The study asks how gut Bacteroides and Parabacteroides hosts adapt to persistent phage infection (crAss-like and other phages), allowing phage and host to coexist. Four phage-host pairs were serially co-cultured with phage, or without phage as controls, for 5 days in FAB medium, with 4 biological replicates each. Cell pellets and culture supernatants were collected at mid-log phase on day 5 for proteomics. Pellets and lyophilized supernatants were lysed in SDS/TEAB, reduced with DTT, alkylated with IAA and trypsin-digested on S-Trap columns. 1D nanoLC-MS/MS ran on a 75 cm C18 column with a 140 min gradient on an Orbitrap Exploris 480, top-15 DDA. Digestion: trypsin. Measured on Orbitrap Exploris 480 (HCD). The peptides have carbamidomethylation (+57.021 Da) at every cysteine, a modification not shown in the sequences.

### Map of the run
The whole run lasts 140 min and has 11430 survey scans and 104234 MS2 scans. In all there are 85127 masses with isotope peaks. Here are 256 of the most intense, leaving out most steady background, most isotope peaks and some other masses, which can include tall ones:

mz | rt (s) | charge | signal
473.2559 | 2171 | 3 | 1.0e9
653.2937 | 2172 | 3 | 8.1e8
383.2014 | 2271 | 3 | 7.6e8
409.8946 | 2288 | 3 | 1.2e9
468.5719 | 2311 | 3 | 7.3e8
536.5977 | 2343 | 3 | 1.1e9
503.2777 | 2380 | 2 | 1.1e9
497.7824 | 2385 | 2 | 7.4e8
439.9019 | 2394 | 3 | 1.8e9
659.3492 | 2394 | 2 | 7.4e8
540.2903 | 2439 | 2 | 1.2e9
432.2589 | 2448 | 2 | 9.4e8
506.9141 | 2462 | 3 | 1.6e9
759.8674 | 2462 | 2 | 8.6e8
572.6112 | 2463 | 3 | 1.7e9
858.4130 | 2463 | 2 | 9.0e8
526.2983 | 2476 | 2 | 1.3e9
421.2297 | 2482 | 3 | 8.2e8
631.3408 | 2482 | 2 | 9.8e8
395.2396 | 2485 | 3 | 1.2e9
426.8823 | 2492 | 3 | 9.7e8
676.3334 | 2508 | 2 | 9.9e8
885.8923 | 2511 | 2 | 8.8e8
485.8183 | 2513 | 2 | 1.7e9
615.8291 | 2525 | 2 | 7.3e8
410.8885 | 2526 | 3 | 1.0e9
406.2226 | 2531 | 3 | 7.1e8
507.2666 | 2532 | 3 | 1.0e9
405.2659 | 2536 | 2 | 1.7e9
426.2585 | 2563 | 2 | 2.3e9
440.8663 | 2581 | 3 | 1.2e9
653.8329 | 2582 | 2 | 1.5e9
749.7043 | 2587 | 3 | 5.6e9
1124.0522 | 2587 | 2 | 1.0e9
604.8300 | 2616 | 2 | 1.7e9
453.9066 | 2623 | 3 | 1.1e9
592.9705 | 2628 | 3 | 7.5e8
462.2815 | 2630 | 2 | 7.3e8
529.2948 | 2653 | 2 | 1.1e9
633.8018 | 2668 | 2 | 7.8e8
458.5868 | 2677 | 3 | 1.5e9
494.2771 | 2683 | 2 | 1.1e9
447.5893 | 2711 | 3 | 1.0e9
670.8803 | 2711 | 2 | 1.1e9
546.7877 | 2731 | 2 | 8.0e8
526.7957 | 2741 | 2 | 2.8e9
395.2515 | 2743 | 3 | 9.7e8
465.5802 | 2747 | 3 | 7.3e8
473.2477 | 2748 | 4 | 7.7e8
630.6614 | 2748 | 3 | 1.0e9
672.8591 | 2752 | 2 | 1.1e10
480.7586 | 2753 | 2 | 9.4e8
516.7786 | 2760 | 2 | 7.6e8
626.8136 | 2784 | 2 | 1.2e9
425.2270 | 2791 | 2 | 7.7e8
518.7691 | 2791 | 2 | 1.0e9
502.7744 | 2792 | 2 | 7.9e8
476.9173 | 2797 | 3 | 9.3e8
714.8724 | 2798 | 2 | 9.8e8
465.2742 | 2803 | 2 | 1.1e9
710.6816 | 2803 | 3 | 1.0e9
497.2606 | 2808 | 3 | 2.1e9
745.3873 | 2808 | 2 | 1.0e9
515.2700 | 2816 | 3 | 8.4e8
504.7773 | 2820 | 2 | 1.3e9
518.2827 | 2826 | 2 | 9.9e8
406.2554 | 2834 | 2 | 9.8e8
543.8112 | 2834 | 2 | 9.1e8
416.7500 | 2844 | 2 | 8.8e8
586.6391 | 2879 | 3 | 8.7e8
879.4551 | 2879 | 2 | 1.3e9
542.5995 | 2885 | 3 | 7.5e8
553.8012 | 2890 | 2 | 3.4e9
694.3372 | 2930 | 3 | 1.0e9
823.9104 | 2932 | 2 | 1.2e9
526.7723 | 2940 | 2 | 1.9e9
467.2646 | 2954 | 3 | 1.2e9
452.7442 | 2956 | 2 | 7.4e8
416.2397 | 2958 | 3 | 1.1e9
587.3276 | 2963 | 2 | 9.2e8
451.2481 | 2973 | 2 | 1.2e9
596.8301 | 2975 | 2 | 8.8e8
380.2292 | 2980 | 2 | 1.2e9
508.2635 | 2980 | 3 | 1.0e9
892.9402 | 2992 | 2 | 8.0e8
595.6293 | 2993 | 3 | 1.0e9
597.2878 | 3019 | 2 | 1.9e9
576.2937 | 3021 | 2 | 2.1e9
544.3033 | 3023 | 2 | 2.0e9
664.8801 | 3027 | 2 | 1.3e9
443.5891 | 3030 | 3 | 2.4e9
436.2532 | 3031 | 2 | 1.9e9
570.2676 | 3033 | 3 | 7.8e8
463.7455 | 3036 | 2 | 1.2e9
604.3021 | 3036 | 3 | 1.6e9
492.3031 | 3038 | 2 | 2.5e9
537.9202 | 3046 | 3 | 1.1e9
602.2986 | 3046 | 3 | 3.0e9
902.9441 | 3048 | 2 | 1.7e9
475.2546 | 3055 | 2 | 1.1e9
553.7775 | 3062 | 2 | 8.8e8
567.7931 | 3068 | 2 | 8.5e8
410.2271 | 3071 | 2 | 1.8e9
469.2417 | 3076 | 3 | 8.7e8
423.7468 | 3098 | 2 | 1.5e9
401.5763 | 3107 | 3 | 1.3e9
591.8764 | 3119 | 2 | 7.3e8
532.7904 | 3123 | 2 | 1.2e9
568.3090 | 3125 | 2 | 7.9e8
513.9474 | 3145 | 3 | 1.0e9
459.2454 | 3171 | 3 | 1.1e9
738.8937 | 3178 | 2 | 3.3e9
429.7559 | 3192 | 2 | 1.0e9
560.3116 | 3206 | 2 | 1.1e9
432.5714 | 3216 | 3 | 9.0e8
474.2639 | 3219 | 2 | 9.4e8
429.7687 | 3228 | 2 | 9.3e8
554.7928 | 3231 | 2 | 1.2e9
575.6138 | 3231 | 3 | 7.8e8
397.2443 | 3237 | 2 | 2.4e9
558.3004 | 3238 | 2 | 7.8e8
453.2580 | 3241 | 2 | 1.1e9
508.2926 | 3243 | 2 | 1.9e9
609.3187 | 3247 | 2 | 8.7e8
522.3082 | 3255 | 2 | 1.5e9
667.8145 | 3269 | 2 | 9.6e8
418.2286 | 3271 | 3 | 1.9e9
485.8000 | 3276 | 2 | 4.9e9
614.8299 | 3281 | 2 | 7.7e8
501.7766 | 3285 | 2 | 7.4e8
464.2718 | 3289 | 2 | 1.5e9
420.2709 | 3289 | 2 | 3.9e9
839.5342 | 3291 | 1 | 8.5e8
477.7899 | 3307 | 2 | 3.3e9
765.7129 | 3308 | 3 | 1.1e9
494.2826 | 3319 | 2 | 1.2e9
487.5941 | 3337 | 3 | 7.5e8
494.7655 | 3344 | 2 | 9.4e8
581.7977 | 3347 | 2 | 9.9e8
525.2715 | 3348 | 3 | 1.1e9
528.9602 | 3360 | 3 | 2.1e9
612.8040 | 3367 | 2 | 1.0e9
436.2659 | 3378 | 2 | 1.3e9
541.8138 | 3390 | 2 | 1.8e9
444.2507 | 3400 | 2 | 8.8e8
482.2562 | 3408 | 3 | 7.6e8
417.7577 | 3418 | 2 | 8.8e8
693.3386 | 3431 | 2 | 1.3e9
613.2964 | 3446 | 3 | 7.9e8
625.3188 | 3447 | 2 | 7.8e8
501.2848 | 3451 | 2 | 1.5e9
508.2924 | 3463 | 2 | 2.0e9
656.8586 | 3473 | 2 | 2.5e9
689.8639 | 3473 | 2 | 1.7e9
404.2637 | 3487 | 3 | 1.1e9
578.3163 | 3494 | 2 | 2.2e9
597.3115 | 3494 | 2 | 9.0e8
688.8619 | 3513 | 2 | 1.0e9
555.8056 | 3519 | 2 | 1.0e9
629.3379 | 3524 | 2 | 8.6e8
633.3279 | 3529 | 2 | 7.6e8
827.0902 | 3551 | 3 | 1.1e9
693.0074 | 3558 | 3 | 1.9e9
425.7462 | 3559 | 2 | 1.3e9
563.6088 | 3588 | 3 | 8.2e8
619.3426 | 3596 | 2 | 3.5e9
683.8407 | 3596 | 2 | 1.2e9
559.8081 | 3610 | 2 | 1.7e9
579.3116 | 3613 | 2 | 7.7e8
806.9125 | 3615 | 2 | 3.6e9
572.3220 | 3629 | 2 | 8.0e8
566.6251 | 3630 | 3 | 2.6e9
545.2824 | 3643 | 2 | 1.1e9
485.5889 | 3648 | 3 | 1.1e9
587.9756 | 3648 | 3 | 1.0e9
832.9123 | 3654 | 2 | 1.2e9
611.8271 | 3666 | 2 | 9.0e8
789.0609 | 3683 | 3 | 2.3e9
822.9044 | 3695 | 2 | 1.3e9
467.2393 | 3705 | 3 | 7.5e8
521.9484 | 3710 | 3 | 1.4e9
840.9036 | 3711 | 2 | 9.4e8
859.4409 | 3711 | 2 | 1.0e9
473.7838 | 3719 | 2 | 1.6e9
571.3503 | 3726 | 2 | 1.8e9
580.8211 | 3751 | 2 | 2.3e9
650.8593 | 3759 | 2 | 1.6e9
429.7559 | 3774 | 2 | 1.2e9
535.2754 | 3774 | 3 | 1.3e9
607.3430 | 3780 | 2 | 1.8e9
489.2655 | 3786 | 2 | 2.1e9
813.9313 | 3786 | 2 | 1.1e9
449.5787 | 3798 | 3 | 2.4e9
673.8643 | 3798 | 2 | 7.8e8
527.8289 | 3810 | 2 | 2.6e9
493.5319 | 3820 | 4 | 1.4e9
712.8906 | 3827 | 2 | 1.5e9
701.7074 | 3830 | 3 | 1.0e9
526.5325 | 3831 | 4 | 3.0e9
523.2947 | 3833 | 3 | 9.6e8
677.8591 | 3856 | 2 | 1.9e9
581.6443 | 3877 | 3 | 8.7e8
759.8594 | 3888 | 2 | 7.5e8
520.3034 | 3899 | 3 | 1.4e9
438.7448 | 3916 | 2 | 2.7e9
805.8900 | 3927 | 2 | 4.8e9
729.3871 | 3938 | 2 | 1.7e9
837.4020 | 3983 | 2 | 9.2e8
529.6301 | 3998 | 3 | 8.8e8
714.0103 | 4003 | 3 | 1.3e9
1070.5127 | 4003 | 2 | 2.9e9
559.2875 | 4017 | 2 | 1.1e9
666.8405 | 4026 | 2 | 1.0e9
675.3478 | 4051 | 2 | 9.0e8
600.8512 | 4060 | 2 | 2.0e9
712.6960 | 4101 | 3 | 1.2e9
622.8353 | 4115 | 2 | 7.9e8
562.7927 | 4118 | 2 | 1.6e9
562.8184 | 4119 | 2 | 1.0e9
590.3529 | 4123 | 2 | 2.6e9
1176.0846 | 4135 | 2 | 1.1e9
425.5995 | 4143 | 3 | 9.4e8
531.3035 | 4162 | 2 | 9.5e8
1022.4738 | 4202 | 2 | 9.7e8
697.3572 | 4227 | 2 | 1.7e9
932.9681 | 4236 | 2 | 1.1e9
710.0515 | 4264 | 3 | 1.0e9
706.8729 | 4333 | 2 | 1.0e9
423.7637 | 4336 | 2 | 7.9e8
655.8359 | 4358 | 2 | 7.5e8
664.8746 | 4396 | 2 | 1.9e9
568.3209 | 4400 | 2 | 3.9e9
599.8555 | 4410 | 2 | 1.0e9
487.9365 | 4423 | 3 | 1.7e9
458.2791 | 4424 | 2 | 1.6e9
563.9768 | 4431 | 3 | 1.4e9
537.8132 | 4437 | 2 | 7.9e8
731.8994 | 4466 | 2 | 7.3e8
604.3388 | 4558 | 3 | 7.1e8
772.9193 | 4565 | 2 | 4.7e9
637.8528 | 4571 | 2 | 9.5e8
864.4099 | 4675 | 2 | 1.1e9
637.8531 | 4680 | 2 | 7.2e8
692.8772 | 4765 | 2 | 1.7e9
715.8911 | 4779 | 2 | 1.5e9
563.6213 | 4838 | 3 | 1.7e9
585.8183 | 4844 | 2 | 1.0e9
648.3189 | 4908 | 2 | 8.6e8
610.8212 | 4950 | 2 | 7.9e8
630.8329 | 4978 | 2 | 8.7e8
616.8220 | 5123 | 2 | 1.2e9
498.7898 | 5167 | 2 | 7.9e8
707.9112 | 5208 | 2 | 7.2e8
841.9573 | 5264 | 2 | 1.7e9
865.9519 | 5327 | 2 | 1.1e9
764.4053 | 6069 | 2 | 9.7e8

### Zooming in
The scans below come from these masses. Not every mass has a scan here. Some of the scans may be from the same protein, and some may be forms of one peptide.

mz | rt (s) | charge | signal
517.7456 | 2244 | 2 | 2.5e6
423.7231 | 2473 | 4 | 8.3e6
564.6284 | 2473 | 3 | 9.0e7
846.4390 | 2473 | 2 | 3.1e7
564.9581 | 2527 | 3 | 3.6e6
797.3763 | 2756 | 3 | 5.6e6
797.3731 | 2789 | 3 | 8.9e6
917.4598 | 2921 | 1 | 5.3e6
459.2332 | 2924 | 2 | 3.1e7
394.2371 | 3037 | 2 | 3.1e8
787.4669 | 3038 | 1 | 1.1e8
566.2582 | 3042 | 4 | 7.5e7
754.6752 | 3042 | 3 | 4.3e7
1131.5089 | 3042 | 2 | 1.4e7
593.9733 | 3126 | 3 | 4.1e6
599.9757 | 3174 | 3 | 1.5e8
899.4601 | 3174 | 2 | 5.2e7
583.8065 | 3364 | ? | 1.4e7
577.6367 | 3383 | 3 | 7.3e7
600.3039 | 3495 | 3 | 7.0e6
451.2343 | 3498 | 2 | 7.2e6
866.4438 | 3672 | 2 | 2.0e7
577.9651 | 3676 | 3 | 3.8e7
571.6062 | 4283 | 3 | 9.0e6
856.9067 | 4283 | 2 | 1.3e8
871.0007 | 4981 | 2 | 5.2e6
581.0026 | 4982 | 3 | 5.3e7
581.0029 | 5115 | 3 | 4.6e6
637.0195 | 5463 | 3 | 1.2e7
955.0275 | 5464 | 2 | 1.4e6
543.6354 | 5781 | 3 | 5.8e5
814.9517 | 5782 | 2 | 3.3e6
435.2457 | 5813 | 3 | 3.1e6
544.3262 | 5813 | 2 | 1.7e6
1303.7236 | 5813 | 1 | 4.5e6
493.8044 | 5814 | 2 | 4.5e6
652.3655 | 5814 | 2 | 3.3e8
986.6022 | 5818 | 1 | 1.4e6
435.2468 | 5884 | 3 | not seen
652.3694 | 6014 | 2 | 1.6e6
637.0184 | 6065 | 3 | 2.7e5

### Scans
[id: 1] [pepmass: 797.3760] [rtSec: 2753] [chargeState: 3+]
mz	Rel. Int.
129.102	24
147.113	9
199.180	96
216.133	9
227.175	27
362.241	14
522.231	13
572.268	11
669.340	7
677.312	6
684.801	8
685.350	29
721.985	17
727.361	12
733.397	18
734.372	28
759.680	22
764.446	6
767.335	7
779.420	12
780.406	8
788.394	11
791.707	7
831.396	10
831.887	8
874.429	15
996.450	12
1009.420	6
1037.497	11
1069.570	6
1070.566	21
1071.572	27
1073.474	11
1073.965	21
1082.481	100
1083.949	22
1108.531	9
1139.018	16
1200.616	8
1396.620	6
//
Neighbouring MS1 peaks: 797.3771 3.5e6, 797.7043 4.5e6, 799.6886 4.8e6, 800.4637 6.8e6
Assignments:
y1 +K	147.113
y3 +SK	362.241
y6 +SYD	727.361
y7 +F	874.429
y8 +Y	1037.497
y9 +A	1108.531
y11 +CQ	1396.620
y12 2+ +H	767.335
y13 2+ +K	831.396
y16 2+ +NTD	996.450
y18 2+ +GD	1082.481
y18 3+	721.985
y19 2+ +I	1139.018
y19 3+	759.680
b2 +II	227.175
b12 2+	677.312
y1-H2O	129.102
y18-H2O 2+	1073.474
y18-NH3 2+	1073.965
a2	199.180
parent-NH3 3+	791.707
internal SK	216.133
Proposed peptides: {"IIGDNTDKHCQAYFSYDSKK": "99%"}

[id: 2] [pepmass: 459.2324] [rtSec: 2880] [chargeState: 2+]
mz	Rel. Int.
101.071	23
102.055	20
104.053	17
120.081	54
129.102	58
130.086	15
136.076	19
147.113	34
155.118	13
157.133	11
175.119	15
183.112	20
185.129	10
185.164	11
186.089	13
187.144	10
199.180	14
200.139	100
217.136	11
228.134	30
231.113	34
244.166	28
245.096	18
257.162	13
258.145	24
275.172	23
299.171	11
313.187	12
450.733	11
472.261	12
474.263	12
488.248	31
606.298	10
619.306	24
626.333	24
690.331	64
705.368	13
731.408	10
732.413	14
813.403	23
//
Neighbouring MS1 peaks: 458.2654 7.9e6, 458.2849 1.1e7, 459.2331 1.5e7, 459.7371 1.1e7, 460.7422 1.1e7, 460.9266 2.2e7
Assignments:
y1 +K	147.113
y2 +P	244.166
y4 +PM	472.261
y6 +AM(+15.99)	690.331
b2 +NL	228.134
b3 +A	299.171
y1-H2O	129.102
y1-NH3	130.086
y6-CH4SO	626.333
a2	200.139
Imm-M	104.053
Proposed peptides: {"NLAM(+15.99)PMPK": "55%", "NLAMPM(+15.99)PK": "45%"}

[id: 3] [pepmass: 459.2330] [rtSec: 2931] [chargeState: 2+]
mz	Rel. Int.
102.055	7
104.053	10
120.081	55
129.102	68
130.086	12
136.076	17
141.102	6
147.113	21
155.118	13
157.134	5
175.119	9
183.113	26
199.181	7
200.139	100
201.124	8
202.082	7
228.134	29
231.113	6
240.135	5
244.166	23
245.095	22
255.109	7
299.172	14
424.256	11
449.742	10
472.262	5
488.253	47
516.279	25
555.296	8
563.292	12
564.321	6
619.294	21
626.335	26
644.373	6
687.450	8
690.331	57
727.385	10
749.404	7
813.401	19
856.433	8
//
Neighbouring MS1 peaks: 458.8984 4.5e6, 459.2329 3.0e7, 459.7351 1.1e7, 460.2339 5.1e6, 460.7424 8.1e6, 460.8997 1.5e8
Assignments:
y1 +K	147.113
y2 +P	244.166
y4 +PM(+15.99)	488.253
y5 +M	619.294
y6 +A	690.331
b2 +NL	228.134
b3 +A	299.172
y1-H2O	129.102
y1-NH3	130.086
y4-CH4SO	424.256
y5-CH4SO	555.296
y6-CH4SO	626.335
a2	200.139
internal PM(+15.99)	245.095
Imm-M	104.053
Proposed peptides: {"NLAMPM(+15.99)PK": "95%"}

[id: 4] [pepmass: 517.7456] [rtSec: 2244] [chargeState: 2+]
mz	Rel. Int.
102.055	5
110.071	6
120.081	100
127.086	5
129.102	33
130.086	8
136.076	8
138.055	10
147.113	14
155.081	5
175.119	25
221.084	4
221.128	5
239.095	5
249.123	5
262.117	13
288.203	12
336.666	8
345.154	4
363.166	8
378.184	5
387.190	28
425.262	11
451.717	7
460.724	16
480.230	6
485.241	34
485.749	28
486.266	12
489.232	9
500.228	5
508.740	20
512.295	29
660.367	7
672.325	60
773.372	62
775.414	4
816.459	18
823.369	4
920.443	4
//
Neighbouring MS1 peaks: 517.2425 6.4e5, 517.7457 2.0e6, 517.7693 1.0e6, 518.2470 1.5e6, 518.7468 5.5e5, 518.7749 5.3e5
Assignments:
y1 +R	175.119
y2 +L	288.203
y3 +H	425.262
y4 +S	512.295
y5 +C	672.325
y5 2+	336.666
y6 +T	773.372
y6 2+	387.190
y7 +F	920.443
y7 2+	460.724
y8 2+ +G	489.232
b3 +GGF	262.117
b4 +T	363.166
y6-H2O 2+	378.184
y7-H2O 2+	451.717
y8-H2O 2+	480.230
b4-H2O	345.154
parent-H2O 2+	508.740
internal FT-CO	221.128
internal FT	249.123
Imm-H	110.071
Imm-F	120.081
Proposed peptides: {"GGFTCSHLR": "99%"}

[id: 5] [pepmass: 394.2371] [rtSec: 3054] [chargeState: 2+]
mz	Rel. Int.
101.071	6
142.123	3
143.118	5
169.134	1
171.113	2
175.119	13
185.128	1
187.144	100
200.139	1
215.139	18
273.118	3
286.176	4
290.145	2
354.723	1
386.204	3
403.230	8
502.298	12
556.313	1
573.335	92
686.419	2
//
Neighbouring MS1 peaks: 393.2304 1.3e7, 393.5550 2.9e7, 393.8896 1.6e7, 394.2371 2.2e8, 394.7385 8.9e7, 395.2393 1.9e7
Assignments:
y1 +R	175.119
y2 +D	290.145
y3 +L	403.230
y4 +V	502.298
y5 +A	573.335
y6 +I	686.419
b2 +TI	215.139
b3 +A	286.176
y2-NH3	273.118
y3-NH3	386.204
y5-NH3	556.313
a2	187.144
internal AV-CO	143.118
internal AV	171.113
internal IA	185.128
Proposed peptides: {"TIAVLDR": "99%"}

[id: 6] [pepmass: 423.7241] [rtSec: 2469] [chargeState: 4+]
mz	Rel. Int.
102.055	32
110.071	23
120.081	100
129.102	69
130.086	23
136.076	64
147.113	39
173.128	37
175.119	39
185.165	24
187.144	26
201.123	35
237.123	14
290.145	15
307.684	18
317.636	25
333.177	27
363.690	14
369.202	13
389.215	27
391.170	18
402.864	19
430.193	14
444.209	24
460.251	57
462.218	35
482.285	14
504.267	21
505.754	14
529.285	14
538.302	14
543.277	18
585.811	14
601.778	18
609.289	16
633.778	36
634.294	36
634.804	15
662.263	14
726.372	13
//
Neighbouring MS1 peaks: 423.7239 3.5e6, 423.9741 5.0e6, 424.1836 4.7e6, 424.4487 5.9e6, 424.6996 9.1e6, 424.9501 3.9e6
Assignments:
y1 +R	175.119
y2 +D	290.145
y3 +V	389.215
y4 +A	460.251
b4	430.193
b5 +I	543.277
Imm-E	102.055
Imm-Y	136.076
Proposed peptides: {"KGEDIVNKNYAAVDR": "90%"}
Likely interfering peptide: TEHM(+15.99)FFEGEK, 3+, precursor 424.18. Ions: y1 147.113, y3 333.177, y4 462.218, y5 609.289, b5 662.263

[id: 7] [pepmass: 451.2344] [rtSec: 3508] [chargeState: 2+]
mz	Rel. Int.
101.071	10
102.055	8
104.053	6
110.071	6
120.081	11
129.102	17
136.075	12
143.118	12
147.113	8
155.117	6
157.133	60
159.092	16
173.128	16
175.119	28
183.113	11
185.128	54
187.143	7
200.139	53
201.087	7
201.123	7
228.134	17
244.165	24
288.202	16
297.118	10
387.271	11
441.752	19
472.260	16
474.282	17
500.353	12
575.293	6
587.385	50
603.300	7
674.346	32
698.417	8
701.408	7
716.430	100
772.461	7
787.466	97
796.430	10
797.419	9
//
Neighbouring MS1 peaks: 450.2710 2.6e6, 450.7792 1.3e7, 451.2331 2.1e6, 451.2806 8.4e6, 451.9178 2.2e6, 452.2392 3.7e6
Relative to scan 3, the neutral mass is about 16.00 Da lighter. Shared peaks include that scan's b2, y1 and y2. Moved by the same mass: scan 3's y4 to 472.260, y5 to 603.300.
Assignments:
y1 +K	147.113
y2 +P	244.165
y4 +PM	472.260
y5 +M	603.300
b2 +NL	228.134
y1-H2O	129.102
a2	200.139
Imm-M	104.053
Proposed peptides: {"NLAMPMPK": "99%"}
Likely interfering peptide: IAESLVLR, 2+, precursor 450.78. Ions: y1 175.119, b2 185.128, y2 288.202, y3 387.271, y4 500.353, y5 587.385, y6 716.430, y7 787.466

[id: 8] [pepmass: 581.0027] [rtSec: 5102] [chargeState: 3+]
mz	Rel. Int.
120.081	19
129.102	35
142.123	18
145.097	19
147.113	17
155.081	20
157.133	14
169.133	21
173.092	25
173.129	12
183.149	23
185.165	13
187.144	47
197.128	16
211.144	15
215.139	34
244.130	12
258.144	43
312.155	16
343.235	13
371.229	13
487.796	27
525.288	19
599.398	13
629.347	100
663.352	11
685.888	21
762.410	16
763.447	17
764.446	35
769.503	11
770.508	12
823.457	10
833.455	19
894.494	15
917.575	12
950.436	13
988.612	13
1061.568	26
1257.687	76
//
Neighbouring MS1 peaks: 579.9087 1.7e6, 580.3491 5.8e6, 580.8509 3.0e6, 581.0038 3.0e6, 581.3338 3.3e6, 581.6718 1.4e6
Assignments:
y1 +K	147.113
y5	663.352
y7 +AV	833.455
y9 +DL	1061.568
y11 +PV	1257.687
y11 2+	629.347
y12 2+ +I	685.888
b2 +IT	215.139
b4 +GV	371.229
y1-H2O	129.102
b2-H2O	197.128
a2	187.144
a4	343.235
internal IP-CO	183.149
internal IP	211.144
internal TGV	258.144
internal PVD	312.155
Proposed peptides: {"ITGVIPVDLAVEQMKK": "99%"}

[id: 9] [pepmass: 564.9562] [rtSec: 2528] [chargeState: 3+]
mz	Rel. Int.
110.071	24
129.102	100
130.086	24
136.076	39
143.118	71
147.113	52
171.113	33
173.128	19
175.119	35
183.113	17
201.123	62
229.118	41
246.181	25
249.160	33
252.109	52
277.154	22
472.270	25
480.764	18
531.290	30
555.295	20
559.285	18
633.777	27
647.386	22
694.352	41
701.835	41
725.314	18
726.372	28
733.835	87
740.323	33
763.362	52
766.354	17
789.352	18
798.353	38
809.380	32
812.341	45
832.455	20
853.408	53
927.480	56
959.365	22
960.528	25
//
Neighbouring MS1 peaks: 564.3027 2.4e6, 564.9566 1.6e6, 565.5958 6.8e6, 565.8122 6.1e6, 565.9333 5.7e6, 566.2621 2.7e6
Assignments:
y1 +R	175.119
y5	531.290
y6 +Y	694.352
y7 +N(+0.98)	809.380
parent-NH3 3+	559.285
Imm-Y	136.076
Proposed peptides: {"KGEDIVNKN(+0.98)YAAVDR": "85%", "anything else": "15%"}

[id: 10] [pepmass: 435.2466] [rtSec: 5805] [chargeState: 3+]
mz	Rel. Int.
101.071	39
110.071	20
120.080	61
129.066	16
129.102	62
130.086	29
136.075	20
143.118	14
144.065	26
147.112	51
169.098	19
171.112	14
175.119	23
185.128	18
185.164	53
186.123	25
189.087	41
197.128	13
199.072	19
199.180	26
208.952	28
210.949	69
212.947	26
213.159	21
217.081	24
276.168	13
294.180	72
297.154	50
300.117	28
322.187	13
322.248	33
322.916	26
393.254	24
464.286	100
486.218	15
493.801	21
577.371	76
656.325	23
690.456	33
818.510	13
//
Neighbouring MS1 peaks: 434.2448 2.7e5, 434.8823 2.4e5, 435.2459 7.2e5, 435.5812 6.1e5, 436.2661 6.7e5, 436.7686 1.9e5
Assignments:
y1 +K	147.112
y2 +F	294.180
y3 2+ +V	197.128
y4 +A	464.286
y5 +I	577.371
y6 +I	690.456
y7 +Q	818.510
y9 2+ +PA	493.801
b2 +DT	217.081
b5 +TPA	486.218
y1-H2O	129.102
y1-NH3	130.086
y2-H2O	276.168
b2-H2O	199.072
b3-H2O	300.117
a2	189.087
internal AV-CO	143.118
internal PA	169.098
internal AV	171.112
internal IA	185.128
internal PAQ	297.154
Imm-Q	101.071
Imm-F	120.080
Proposed peptides: {"DTTPAQIIAVFK": "99%"}

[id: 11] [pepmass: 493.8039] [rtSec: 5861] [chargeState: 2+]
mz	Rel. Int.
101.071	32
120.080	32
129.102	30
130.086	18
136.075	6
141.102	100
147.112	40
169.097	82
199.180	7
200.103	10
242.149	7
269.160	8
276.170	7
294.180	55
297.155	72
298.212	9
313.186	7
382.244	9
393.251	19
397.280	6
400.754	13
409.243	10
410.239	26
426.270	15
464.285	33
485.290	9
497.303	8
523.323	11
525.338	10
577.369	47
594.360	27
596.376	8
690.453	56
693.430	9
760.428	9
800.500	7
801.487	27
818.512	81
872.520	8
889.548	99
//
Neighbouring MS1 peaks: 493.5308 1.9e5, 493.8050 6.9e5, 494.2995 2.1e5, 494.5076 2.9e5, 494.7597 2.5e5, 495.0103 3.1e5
Against scan 10, this peptide measures about 317.12 Da lighter. The two peak together, so the shorter may have broken off the longer in the ion source. Shared peaks include that scan's y1, y2, y4, y5, y6 and y7. Shifted by that mass: that scan's b5 to 169.097 (b2 here).
Assignments:
y1 +K	147.112
y2 +F	294.180
y3 +V	393.251
y4 +A	464.285
y5 +I	577.369
y6 +I	690.453
y7 +Q	818.512
y8 +A	889.548
b2 +PA	169.097
b3 +Q	297.155
b4 +I	410.239
b5 +I	523.323
b6 +A	594.360
b7 +V	693.430
y1-H2O	129.102
y1-NH3	130.086
y2-H2O	276.170
y7-NH3	801.487
y8-NH3	872.520
a2	141.102
a3	269.160
a4	382.244
parent-NH3 2+	485.290
internal AQ	200.103
internal QI	242.149
internal IIA	298.212
internal AQI	313.186
internal IIAV	397.280
internal AQII	426.270
Imm-Q	101.071
Imm-F	120.080
Proposed peptides: {"PAQIIAVFK": "99%"}

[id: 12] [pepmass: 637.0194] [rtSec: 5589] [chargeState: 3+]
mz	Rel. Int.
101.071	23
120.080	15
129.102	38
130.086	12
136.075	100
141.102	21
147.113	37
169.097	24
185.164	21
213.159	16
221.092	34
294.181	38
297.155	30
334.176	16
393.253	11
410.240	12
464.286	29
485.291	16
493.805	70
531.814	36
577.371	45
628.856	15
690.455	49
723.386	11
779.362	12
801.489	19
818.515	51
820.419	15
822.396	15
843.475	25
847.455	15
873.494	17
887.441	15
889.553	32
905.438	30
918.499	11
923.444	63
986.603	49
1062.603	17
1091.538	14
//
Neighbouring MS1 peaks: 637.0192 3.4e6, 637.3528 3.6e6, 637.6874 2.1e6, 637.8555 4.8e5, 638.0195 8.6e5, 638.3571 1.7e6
Compared with scan 10, the neutral mass is about 605.32 Da heavier. The peaks in common include scan 10's y1, y2, y4, y5, y6, y7 and y9 2+. Moved by the same mass: scan 10's b2 to 822.396 (b8 here), b5 to 1091.538 (b11 here).
Assignments:
y1 +K	147.113
y2 +F	294.181
y3 +V	393.253
y4 +A	464.286
y5 +I	577.371
y6 +I	690.455
y7 +Q	818.515
y8 +A	889.553
y9 +P	986.603
y9 2+	493.805
y17 2+	873.494
b2 +YG	221.092
b3 +L	334.176
b8	822.396
b9 +T	923.444
b11 +PA	1091.538
b14 2+ +QII	723.386
y1-H2O	129.102
y1-NH3	130.086
y7-NH3	801.489
y9-NH3 2+	485.291
b9-H2O	905.438
internal PA-CO	141.102
internal PA	169.097
internal PAQ	297.155
internal PAQI	410.240
Imm-Q	101.071
Imm-F	120.080
Imm-Y	136.075
Proposed peptides: {"YGLGSKDTTPAQIIAVFK": "99%"}

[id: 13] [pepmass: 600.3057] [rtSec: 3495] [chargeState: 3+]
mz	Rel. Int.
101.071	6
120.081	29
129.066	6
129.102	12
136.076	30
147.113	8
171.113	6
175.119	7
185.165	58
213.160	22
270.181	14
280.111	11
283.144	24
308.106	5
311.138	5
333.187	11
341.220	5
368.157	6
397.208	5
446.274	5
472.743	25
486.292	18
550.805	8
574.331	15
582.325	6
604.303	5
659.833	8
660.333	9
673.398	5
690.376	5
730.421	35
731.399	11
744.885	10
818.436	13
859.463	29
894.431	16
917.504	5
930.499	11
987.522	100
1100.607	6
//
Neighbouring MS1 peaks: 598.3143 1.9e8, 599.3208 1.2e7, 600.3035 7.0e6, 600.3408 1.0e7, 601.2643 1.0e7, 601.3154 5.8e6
Assignments:
y1 +K	147.113
y6	690.376
y8 +GA	818.436
y9 +V	917.504
y14 2+	659.833
y16 2+ +GL	744.885
b2 +FY	311.138
b3 +G	368.157
y1-H2O	129.102
a2	283.144
Imm-F	120.081
Imm-Y	136.076
y14 2+ 13C	660.333
Proposed peptides: {"FYGLGADGTVGANKN(+0.98)SVK": "45%", "FYGLGADGTVGAN(+0.98)KNSVK": "40%", "anything else": "15%"}

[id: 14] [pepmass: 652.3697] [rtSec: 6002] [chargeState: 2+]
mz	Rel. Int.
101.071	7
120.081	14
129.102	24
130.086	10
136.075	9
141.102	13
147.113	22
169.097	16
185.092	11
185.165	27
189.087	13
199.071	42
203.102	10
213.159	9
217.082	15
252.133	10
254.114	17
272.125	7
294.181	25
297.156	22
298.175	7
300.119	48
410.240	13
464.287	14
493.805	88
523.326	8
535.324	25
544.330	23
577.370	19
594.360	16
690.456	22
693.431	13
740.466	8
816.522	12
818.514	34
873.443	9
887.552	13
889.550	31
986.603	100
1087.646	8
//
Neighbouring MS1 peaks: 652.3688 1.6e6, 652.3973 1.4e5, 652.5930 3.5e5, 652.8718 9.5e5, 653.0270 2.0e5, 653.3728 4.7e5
The same neutral mass as scan 10, in a different charge state, but 3 min later. Recurring here: that scan's b2, y1, y2, y4, y5, y6, y7 and y9 2+.
Assignments:
y1 +K	147.113
y2 +F	294.181
y4 +AV	464.287
y5 +I	577.370
y6 +I	690.456
y7 +Q	818.514
y8 +A	889.550
y9 +P	986.603
y9 2+	493.805
y10 +T	1087.646
y10 2+	544.330
b2 +DT	217.082
y1-H2O	129.102
y1-NH3	130.086
y10-H2O 2+	535.324
b2-H2O	199.071
b3-H2O	300.119
a2	189.087
internal PA-CO	141.102
internal PA	169.097
internal TT-H2O	185.092
internal TT	203.102
internal PAQ	297.156
internal PAQI	410.240
internal PAQII	523.326
internal PAQIIA	594.360
Imm-Q	101.071
Imm-F	120.081
Proposed peptides: {"DTTPAQIIAVFK": "99%"}

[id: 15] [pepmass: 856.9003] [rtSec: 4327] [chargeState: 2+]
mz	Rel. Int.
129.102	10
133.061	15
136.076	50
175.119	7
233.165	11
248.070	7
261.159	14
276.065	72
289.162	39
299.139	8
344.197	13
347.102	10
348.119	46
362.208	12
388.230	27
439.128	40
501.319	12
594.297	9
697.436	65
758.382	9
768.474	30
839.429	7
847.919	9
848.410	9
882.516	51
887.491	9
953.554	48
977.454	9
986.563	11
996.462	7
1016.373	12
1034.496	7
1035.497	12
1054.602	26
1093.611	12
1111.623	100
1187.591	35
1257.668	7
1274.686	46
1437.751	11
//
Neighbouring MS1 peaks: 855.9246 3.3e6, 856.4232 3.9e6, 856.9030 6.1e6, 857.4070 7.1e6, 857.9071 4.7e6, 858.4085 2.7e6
Assignments:
y1 +R	175.119
y3 +GG	289.162
y4 +V	388.230
y5 +I	501.319
y7 +PV	697.436
y8 +A	768.474
y9 +N	882.516
y10 +A	953.554
y11 +T	1054.602
y12 +G	1111.623
y13 +Y	1274.686
y14 +Y	1437.751
b2 +DC	276.065
b3 +Y	439.128
b9	1016.373
y12-H2O	1093.611
y13-NH3	1257.668
a2	248.070
Imm-Y	136.076
Proposed peptides: {"DCYYGTANAPVIVGGR": "90%"}

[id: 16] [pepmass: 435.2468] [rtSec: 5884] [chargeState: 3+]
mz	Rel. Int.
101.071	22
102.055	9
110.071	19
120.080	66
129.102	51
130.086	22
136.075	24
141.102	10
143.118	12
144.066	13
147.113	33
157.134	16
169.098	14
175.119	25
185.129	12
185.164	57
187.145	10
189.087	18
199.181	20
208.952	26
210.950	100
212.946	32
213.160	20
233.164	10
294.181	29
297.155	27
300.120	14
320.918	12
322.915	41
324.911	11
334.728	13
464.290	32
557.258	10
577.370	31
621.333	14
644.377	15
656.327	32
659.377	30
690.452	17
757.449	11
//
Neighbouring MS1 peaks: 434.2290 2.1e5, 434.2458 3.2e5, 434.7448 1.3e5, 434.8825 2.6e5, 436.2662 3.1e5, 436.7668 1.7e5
Same precursor as scan 10. The peaks in common include scan 10's y1, y2, y4, y5 and y6.
Assignments:
y1 +K	147.113
y2 +F	294.181
y4 +AV	464.290
y5 +I	577.370
y6 +I	690.452
y1-H2O	129.102
y1-NH3	130.086
b3-H2O	300.120
a2	189.087
internal PAQ	297.155
Imm-Q	101.071
Imm-F	120.080
Proposed peptides: {"DTTPAQIIAVFK": "90%"}

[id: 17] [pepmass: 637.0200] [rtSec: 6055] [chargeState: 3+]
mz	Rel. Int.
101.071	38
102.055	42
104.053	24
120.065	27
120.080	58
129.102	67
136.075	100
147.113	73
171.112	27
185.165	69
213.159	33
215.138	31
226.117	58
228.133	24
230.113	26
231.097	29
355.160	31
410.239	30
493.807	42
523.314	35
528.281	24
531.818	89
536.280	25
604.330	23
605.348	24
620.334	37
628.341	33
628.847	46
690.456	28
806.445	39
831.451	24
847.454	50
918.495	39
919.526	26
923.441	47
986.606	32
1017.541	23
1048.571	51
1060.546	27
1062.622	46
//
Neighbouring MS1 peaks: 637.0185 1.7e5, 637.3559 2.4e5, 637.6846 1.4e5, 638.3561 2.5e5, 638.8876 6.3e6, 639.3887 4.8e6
Same precursor as scan 12, but 8 min later. The peaks in common include scan 12's b9, y1, y6, y9 and y9 2+.
Assignments:
y1 +K	147.113
y6	690.456
y9 +PAQ	986.606
y9 2+	493.807
b9	923.441
y1-H2O	129.102
internal GLG	228.133
internal PAQI	410.239
Imm-Q	101.071
Imm-F	120.080
Imm-Y	136.075
Proposed peptides: {"YGLGSKDTTPAQIIAVFK": "60%", "anything else": "40%"}

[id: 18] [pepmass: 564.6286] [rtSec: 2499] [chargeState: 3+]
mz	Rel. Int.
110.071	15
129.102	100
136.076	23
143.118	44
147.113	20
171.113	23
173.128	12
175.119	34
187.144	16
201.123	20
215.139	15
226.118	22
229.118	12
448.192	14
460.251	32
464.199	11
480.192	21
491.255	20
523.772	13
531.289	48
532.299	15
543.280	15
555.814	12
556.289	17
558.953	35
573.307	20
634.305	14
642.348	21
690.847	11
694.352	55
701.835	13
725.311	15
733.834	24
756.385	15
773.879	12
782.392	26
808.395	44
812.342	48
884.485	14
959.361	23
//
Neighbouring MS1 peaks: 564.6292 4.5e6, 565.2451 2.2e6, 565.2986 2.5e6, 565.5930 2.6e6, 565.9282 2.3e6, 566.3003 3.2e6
Same neutral mass as scan 6, at another charge and at about the same time. Shared peaks include that scan's b5, y1 and y4.
Assignments:
y1 +R	175.119
y4 +AVD	460.251
y5 +A	531.289
y6 +Y	694.352
y7 +N	808.395
y14 2+	782.392
b5	543.280
b6 +V	642.348
b7 +N	756.385
b8 +K	884.485
y14-NH3 2+	773.879
b9-NH3 2+	491.255
parent-NH3 3+	558.953
internal AV-CO	143.118
internal AV	171.113
internal DI-CO	201.123
internal DI	229.118
Imm-Y	136.076
Proposed peptides: {"KGEDIVNKNYAAVDR": "99%"}

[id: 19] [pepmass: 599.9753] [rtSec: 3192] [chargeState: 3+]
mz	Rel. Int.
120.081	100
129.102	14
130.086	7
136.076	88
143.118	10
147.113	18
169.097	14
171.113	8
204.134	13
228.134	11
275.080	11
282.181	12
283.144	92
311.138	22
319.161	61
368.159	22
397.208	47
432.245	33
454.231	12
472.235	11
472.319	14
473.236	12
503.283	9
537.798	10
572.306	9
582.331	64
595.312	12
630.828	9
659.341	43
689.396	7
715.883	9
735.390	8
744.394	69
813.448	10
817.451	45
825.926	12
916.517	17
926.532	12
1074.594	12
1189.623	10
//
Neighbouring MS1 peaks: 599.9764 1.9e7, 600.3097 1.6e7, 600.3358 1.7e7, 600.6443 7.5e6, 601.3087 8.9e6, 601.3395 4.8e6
Assignments:
y1 +K	147.113
y6	689.396
y8 +GA	817.451
y9 +V	916.517
y11 +GT	1074.594
y11 2+	537.798
y12 +D	1189.623
y12 2+	595.312
y13 2+ +A	630.828
y14 2+ +G	659.341
y15 2+ +L	715.883
y16 2+ +G	744.394
y17 2+ +Y	825.926
b2 +FY	311.138
b3 +G	368.159
y1-H2O	129.102
y1-NH3	130.086
y16-H2O 2+	735.390
a2	283.144
internal GL-CO	143.118
internal GL	171.113
internal GLG	228.134
Imm-F	120.081
Imm-Y	136.076
Proposed peptides: {"FYGLGADGTVGANKNSVK": "99%"}
Likely interfering peptide: NCLQIVGPGDK, 2+, precursor 600.81. Ions: b2 275.080, y3 319.161, y5 473.236, y6 572.306, y8 813.448, y9 926.532

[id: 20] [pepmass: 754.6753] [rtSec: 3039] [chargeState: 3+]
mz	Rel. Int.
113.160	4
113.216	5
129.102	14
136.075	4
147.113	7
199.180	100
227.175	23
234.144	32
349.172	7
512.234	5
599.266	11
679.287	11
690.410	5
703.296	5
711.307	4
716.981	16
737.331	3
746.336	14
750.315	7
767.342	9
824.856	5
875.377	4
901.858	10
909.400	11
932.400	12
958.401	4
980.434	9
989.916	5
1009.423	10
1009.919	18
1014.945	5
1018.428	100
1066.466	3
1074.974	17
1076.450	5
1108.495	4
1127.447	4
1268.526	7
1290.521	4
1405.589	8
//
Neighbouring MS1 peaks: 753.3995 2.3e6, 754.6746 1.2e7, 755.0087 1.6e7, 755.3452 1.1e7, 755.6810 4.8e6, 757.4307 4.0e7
Compared with scan 1, this peptide measures about 128.10 Da lighter. The peaks in common include that scan's b2 and y1. Moved by the same mass: scan 1's y3 to 234.144 (y2 here), y6 to 599.266 (y5 here), y7 to 746.336 (y6 here), y8 to 909.400 (y7 here), y9 to 980.434 (y8 here).
Assignments:
y1 +K	147.113
y2 +S	234.144
y3 +D	349.172
y4 +Y	512.234
y5 +S	599.266
y6 +F	746.336
y7 +Y	909.400
y8 +A	980.434
y9 +Q	1108.495
y10 +C	1268.526
y11 +H	1405.589
y11 2+	703.296
y12 2+ +K	767.342
y13 2+ +D	824.856
y14 2+ +T	875.377
y15 2+ +N	932.400
y16 2+ +D	989.916
y17 2+ +G	1018.428
y17 3+	679.287
y18 2+ +I	1074.974
y18 3+	716.981
b2 +II	227.175
b17 2+	1014.945
y1-H2O	129.102
y17-H2O 2+	1009.423
y17-NH3 2+	1009.919
a2	199.180
Imm-Y	136.075
Proposed peptides: {"IIGDNTDKHCQAYFSYDSK": "99%"}

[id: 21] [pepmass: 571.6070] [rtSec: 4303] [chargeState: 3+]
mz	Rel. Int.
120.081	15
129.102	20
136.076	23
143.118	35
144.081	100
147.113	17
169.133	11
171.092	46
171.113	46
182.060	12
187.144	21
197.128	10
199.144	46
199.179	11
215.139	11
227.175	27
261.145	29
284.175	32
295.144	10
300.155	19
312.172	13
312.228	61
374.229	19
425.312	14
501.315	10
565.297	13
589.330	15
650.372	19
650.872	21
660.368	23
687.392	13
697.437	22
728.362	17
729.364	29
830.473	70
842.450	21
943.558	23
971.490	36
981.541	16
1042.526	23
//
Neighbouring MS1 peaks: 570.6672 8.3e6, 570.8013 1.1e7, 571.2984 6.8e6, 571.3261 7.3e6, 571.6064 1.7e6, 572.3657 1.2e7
Assignments:
y5	501.315
y7 +PV	697.437
Imm-Y	136.076
Proposed peptides: {"DCYYGTANAPVIVGGR": "60%", "anything else": "40%"}

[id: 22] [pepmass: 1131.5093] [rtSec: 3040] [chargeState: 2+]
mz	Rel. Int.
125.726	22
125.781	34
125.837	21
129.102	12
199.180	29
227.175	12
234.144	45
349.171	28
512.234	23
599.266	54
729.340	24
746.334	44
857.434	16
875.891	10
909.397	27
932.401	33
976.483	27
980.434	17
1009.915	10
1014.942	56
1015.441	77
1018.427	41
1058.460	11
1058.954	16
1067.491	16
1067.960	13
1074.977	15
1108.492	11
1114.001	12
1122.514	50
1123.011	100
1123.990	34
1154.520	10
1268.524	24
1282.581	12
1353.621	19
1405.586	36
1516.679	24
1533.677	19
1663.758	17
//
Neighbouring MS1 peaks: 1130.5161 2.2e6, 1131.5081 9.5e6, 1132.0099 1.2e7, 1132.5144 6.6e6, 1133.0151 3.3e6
The same neutral mass as scan 20, at another charge and at about the same time. Shared peaks include that scan's y6, y7, y8, y9, y10, y11, y15 2+ and y17 2+.
Assignments:
y2 +SK	234.144
y3 +D	349.171
y4 +Y	512.234
y5 +S	599.266
y6 +F	746.334
y7 +Y	909.397
y8 +A	980.434
y9 +Q	1108.492
y10 +C	1268.524
y11 +H	1405.586
y12 +K	1533.677
y15 2+ +NTD	932.401
y17 2+ +GD	1018.427
b2 +II	227.175
b7	729.340
b8 +K	857.434
b10 +HC	1154.520
b11 +Q	1282.581
b12 +A	1353.621
b13 +Y	1516.679
b14 +F	1663.758
b15 2+ +S	875.891
b17 2+ +YD	1014.942
b18 2+ +S	1058.460
y1-H2O	129.102
y17-NH3 2+	1009.915
b9-H2O	976.483
a2	199.180
b17 2+ 13C	1015.441
b18 2+ 13C	1058.954
Proposed peptides: {"IIGDNTDKHCQAYFSYDSK": "99%"}

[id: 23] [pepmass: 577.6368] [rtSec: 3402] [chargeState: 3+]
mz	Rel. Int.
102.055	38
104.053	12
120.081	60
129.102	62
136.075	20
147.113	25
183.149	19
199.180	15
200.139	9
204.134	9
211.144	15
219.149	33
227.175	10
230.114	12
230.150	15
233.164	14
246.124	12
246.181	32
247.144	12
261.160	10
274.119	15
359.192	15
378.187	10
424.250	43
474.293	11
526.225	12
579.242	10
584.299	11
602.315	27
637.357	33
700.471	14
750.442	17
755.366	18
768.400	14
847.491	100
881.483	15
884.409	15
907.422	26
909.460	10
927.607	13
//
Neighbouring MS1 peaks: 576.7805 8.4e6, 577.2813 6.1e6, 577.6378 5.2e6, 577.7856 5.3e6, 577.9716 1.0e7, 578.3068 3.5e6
Assignments:
y1 +K	147.113
y2 +V	246.181
y4 +LD	474.293
y5 +Y	637.357
y6 +L	750.442
y7 +P	847.491
y7 2+	424.250
b2 +TK	230.150
b3 +E	359.192
b6 +PGA	584.299
b8 +NG	755.366
b8 2+	378.187
b9 +E	884.409
y1-H2O	129.102
internal PL-CO	183.149
internal PL	211.144
internal PGANGE	526.225
internal PLYLD	602.315
Imm-E	102.055
Imm-Y	136.075
Proposed peptides: {"TKEPGANGEPLYLDVK": "99%"}

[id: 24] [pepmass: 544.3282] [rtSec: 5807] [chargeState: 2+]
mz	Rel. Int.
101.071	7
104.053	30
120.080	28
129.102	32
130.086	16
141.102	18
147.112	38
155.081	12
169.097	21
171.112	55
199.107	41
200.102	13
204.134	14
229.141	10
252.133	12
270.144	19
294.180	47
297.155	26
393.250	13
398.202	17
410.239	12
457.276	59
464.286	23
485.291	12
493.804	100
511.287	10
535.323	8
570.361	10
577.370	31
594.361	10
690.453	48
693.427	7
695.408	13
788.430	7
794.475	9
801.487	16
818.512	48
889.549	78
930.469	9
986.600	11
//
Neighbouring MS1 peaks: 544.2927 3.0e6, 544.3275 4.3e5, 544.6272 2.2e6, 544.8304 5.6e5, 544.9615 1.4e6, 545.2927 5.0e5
Against scan 11, this peptide measures about 101.05 Da heavier. The two peak together, so the shorter may have broken off the longer in the ion source. Shared peaks include scan 11's y1, y2, y3, y4, y5, y6, y7 and y8. Shifted by that mass: scan 11's b2 to 270.144 (b3 here), b3 to 398.202 (b4 here), b4 to 511.287 (b5 here), b6 to 695.408 (b7 here), b7 to 794.475 (b8 here).
Assignments:
y1 +K	147.112
y2 +F	294.180
y3 +V	393.250
y4 +A	464.286
y5 +I	577.370
y6 +I	690.453
y7 +Q	818.512
y8 +A	889.549
y9 +P	986.600
y9 2+	493.804
b2 +TP	199.107
b3 +A	270.144
b4 +Q	398.202
b5 +I	511.287
b7 +IA	695.408
b8 +V	794.475
y1-H2O	129.102
y1-NH3	130.086
y7-NH3	801.487
y9-NH3 2+	485.291
b3-H2O	252.133
a2	171.112
parent-H2O 2+	535.323
internal PA-CO	141.102
internal PA	169.097
internal AQ	200.102
internal PAQ	297.155
internal PAQI	410.239
internal PAQIIA	594.361
Imm-Q	101.071
Imm-F	120.080
Proposed peptides: {"TPAQIIAVFK": "99%"}

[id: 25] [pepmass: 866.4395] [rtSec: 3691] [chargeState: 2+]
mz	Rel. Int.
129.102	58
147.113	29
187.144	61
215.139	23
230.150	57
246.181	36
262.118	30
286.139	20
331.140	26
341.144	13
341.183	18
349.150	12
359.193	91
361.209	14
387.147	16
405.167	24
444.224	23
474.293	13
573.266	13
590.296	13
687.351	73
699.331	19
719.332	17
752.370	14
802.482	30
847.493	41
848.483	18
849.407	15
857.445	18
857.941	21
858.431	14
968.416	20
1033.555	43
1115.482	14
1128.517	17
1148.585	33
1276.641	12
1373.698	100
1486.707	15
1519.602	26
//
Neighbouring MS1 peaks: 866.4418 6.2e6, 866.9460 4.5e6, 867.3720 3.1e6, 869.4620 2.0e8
Compared with scan 23, this peptide measures about 0.98 Da heavier. Recurring here: scan 23's b2, b3, y1, y2, y4 and y7.
Assignments:
y1 +K	147.113
y2 +V	246.181
y3 +D	361.209
y4 +L	474.293
y7 +PLY	847.493
y9 +GE	1033.555
y10 +N(+0.98)	1148.585
y12 +GA	1276.641
y13 +P	1373.698
y13 2+	687.351
b2 +TK	230.150
b3 +E	359.193
b7	699.331
b14	1486.707
y1-H2O	129.102
b3-H2O	341.183
parent-H2O 2+	857.445
internal PGAN(+0.98)	341.144
parent-H2O 2+ 13C	857.941
Proposed peptides: {"TKEPGAN(+0.98)GEPLYLDVK": "99%"}

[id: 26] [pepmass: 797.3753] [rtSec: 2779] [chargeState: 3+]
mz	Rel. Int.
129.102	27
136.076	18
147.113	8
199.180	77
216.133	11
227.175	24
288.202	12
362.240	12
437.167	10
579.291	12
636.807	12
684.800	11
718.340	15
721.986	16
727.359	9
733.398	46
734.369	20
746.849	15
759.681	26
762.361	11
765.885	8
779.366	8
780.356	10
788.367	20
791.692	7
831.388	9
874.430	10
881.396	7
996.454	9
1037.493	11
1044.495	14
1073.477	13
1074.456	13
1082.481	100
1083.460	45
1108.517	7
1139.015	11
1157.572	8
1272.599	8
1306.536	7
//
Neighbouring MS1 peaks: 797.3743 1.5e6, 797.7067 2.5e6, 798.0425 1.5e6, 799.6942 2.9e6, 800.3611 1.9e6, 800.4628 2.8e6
Same precursor as scan 1 and at about the same time. Shared peaks include scan 1's y8, y9, y13 2+, y16 2+, y18 2+, y18 3+, y19 2+ and y19 3+.
Assignments:
y1 +K	147.113
y3 +SK	362.240
y6 +SYD	727.359
y7 +F	874.430
y8 +Y	1037.493
y9 +A	1108.517
y13 2+	831.388
y16 2+ +NTD	996.454
y18 2+ +GD	1082.481
y18 3+	721.986
y19 2+ +I	1139.015
y19 3+	759.681
b2 +II	227.175
y1-H2O	129.102
y18-H2O 2+	1073.477
a2	199.180
parent-NH3 3+	791.692
internal SK	216.133
Imm-Y	136.076
Proposed peptides: {"IIGDNTDKHCQAYFSYDSKK": "99%"}

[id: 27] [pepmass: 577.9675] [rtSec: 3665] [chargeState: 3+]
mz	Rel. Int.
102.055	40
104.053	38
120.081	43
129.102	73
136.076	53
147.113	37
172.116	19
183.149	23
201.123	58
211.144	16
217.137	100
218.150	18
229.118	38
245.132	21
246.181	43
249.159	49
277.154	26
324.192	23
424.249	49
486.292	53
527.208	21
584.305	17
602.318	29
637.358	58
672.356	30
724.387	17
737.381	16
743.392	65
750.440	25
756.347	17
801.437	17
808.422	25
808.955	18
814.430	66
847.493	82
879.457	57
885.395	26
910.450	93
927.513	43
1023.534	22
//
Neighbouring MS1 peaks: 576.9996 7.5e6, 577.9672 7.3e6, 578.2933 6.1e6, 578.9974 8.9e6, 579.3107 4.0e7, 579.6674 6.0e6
Same neutral mass as scan 25, at another charge and at about the same time. The peaks in common include scan 25's y1, y2 and y7.
Assignments:
y1 +K	147.113
y2 +V	246.181
y5 +YLD	637.358
y6 +L	750.440
y7 +P	847.493
y7 2+	424.249
b6	584.305
b8 +N(+0.98)G	756.347
b9 +E	885.395
y1-H2O	129.102
internal PGAN(+0.98)GE	527.208
internal PLYLD	602.318
Imm-E	102.055
Imm-Y	136.076
Proposed peptides: {"TKEPGAN(+0.98)GEPLYLDVK": "85%", "anything else": "15%"}

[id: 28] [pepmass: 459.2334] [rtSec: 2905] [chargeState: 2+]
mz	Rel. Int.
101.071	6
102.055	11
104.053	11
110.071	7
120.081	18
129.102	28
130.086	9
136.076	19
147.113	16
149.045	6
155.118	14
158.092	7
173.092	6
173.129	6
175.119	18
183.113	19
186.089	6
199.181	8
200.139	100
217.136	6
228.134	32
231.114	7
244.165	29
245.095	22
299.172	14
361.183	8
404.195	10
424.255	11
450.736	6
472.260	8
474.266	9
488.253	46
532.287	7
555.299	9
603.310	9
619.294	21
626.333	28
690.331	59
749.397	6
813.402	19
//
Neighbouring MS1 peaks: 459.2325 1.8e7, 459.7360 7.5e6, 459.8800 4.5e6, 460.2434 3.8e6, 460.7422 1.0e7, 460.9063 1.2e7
The same precursor as scan 3 and at about the same time. Shared peaks include scan 3's b2, b3, y1, y2, y4, y5 and y6.
Assignments:
y1 +K	147.113
y2 +P	244.165
y4 +PM(+15.99)	488.253
y5 +M	619.294
y6 +A	690.331
b2 +NL	228.134
b3 +A	299.172
y1-H2O	129.102
y1-NH3	130.086
y4-CH4SO	424.255
y5-CH4SO	555.299
y6-CH4SO	626.333
a2	200.139
internal PM(+15.99)	245.095
Imm-M	104.053
Proposed peptides: {"NLAMPM(+15.99)PK": "95%"}

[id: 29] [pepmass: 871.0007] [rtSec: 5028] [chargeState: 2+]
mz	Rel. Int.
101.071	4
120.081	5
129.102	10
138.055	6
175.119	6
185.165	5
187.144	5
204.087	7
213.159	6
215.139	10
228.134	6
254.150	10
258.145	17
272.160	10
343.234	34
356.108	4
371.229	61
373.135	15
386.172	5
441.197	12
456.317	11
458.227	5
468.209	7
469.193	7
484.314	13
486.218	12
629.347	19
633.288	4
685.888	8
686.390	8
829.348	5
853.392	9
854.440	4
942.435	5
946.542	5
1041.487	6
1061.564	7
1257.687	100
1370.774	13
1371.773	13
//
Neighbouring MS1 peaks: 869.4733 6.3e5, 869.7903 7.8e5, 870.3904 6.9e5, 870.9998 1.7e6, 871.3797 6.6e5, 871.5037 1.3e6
The same neutral mass as scan 8, in a different charge state. Shared peaks include that scan's b2, b4, y9, y11, y11 2+ and y12 2+.
Assignments:
y8	946.542
y9 +D	1061.564
y11 +PV	1257.687
y11 2+	629.347
y12 +I	1370.774
y12 2+	685.888
b2 +IT	215.139
b3 +G	272.160
b4 +V	371.229
b5 +I	484.314
y1-H2O	129.102
b3-H2O	254.150
a2	187.144
a4	343.234
a5	456.317
internal VI-CO	185.165
internal VI	213.159
internal TGV	258.145
Imm-Q	101.071
y12 2+ 13C	686.390
y12 13C	1371.773
Proposed peptides: {"ITGVIPVDLAVEQMKK": "90%"}

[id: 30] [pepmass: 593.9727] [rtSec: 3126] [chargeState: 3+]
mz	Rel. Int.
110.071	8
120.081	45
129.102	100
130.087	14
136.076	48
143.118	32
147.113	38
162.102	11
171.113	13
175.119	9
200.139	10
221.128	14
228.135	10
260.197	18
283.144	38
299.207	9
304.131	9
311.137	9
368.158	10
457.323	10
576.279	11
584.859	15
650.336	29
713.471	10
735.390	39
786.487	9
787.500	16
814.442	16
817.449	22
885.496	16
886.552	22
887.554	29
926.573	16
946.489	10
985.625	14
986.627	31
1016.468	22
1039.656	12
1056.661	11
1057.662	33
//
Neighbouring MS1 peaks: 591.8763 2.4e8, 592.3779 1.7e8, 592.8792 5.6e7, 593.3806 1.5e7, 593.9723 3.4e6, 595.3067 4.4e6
Assignments:
y1 +K	147.113
y8	817.449
y14 2+	650.336
y16 2+ +GL	735.390
b2 +FY	311.137
b3 +G	368.158
y1-H2O	129.102
y1-NH3	130.087
a2	283.144
internal GLG	228.135
Imm-F	120.081
Imm-Y	136.076
Proposed peptides: {"FYGLGAD(-18.01)GTVGANKNSVK": "20%", "FYGLGADGT(-18.01)VGANKNSVK": "15%", "anything else": "65%"}

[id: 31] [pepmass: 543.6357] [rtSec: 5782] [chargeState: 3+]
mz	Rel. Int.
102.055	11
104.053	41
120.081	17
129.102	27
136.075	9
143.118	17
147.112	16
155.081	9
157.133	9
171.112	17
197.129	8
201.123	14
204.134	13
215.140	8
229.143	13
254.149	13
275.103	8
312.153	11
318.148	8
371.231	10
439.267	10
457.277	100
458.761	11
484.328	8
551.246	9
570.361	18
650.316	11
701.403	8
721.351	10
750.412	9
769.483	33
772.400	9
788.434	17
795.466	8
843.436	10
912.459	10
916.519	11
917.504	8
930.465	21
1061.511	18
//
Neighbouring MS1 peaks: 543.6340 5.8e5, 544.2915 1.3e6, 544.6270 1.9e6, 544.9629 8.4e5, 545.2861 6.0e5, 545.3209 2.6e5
Against scan 8, this peptide measures about 112.10 Da lighter. Shared peaks include that scan's b2, b4 and y1. Moved by the same mass: scan 8's y5 to 551.246 (y4 here), y7 to 721.351 (y6 here).
Assignments:
y1 +K	147.112
y4 +EQM(+15.99)	551.246
y5 +V	650.316
y6 +A	721.351
b2 +IT	215.140
b4 +GV	371.231
b8	795.466
y1-H2O	129.102
b2-H2O	197.129
b3-H2O	254.149
internal PVD	312.153
Imm-E	102.055
Imm-M	104.053
Proposed peptides: {"ITGVIPVDLAVEQM(+15.99)K": "99%"}
Likely interfering peptide: MGNLKDLASMIPGVGK, 3+, precursor 544.29. Ions: y2 204.134, y5 457.277, y6 570.361, y7 701.403, b7 772.400, y8 788.434, b8 843.436, b9 930.465, b10 1061.511

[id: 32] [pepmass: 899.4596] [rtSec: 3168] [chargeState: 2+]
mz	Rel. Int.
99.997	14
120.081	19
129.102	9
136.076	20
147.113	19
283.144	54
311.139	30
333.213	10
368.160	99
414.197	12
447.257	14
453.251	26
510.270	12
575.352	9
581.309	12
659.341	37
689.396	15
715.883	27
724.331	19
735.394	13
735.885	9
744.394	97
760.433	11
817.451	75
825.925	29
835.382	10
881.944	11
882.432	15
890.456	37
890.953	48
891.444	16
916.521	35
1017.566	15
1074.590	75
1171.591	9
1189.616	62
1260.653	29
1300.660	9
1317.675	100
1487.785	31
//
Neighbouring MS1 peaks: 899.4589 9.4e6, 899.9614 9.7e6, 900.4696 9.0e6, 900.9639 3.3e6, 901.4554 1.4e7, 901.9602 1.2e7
The same neutral mass as scan 19, in a different charge state and at about the same time. Recurring here: that scan's y8, y9, y11, y12, y14 2+, y15 2+, y16 2+ and y17 2+.
Assignments:
y1 +K	147.113
y3 +SV	333.213
y4 +N	447.257
y5 +K	575.352
y6 +N	689.396
y7 +A	760.433
y8 +G	817.451
y9 +V	916.521
y10 +T	1017.566
y11 +G	1074.590
y12 +D	1189.616
y13 +A	1260.653
y14 +G	1317.675
y14 2+	659.341
y15 2+ +L	715.883
y16 +G	1487.785
y16 2+	744.394
y17 2+ +Y	825.925
b2 +FY	311.139
b3 +G	368.160
b7	724.331
y1-H2O	129.102
y14-NH3	1300.660
y16-H2O 2+	735.394
y16-NH3 2+	735.885
a2	283.144
parent-H2O 2+	890.456
parent-NH3 2+	890.953
Imm-F	120.081
Imm-Y	136.076
Proposed peptides: {"FYGLGADGTVGANKNSVK": "99%"}

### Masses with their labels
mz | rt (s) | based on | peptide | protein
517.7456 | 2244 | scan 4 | GGFTCSHLR | nifJ
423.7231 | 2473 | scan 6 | KGEDIVNKNYAAVDR | nifJ
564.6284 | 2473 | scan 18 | KGEDIVNKNYAAVDR | nifJ
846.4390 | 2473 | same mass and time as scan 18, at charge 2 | KGEDIVNKNYAAVDR | nifJ
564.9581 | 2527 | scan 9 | KGEDIVNKN(+0.98)YAAVDR | nifJ
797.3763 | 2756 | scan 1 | IIGDNTDKHCQAYFSYDSKK | nifJ
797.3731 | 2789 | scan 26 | IIGDNTDKHCQAYFSYDSKK | nifJ
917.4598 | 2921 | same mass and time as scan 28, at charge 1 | NLAMPM(+15.99)PK | nifJ
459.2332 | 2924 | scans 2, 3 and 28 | NLAMPM(+15.99)PK | nifJ
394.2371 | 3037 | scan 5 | TIAVLDR | nifJ
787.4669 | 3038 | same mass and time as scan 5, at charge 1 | TIAVLDR | nifJ
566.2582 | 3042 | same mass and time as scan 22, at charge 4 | IIGDNTDKHCQAYFSYDSK | nifJ
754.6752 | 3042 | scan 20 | IIGDNTDKHCQAYFSYDSK | nifJ
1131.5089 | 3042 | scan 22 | IIGDNTDKHCQAYFSYDSK | nifJ
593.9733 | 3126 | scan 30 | FYGLGAD(-18.01)GTVGANKNSVK (only a guess) | nifJ, if the peptide is right
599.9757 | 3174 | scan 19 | FYGLGADGTVGANKNSVK | nifJ
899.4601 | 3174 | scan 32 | FYGLGADGTVGANKNSVK | nifJ
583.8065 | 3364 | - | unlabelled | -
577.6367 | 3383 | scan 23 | TKEPGANGEPLYLDVK | nifJ
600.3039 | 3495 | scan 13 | FYGLGADGTVGANKN(+0.98)SVK (site uncertain) | nifJ
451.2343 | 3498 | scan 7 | NLAMPMPK | nifJ
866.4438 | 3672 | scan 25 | TKEPGAN(+0.98)GEPLYLDVK | nifJ
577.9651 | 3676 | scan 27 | TKEPGAN(+0.98)GEPLYLDVK | nifJ
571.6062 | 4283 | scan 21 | DCYYGTANAPVIVGGR (uncertain) | nifJ, if the peptide is right
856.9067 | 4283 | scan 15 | DCYYGTANAPVIVGGR | nifJ
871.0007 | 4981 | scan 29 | ITGVIPVDLAVEQMKK | nifJ
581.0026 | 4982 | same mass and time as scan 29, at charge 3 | ITGVIPVDLAVEQMKK | nifJ
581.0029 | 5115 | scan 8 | ITGVIPVDLAVEQMKK | nifJ
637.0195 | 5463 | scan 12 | YGLGSKDTTPAQIIAVFK | nifJ
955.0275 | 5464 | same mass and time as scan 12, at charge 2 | YGLGSKDTTPAQIIAVFK | nifJ
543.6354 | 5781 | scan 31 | ITGVIPVDLAVEQM(+15.99)K | nifJ
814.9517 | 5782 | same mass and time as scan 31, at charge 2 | ITGVIPVDLAVEQM(+15.99)K | nifJ
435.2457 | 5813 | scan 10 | DTTPAQIIAVFK | nifJ
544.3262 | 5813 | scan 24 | TPAQIIAVFK | nifJ
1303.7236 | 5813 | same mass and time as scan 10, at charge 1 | DTTPAQIIAVFK | nifJ
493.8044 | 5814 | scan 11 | PAQIIAVFK | nifJ
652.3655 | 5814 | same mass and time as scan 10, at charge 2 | DTTPAQIIAVFK | nifJ
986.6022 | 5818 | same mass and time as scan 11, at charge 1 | PAQIIAVFK | nifJ
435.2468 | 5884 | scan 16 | DTTPAQIIAVFK | nifJ
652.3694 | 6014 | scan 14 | DTTPAQIIAVFK | nifJ
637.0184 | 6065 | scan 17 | YGLGSKDTTPAQIIAVFK (uncertain) | nifJ, if the peptide is right

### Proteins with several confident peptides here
- Scans 1, 2, 3, 4, 5, 6, 7, 8, 9, 10, 11, 12, 13, 14, 15, 16, 18, 19, 20, 22, 23, 24, 25, 26, 27, 28, 29, 31 and 32: 15 peptides of Pyruvate:ferredoxin (Flavodoxin) oxidoreductase (nifJ, A0AAQ0LLQ6, Bacteroides intestinalis). These scans cover residues 325-389, 423-460, 462-470, 570-585 and 594-608 of its 1185 residues. Scans 17, 21 and 30 may belong here too.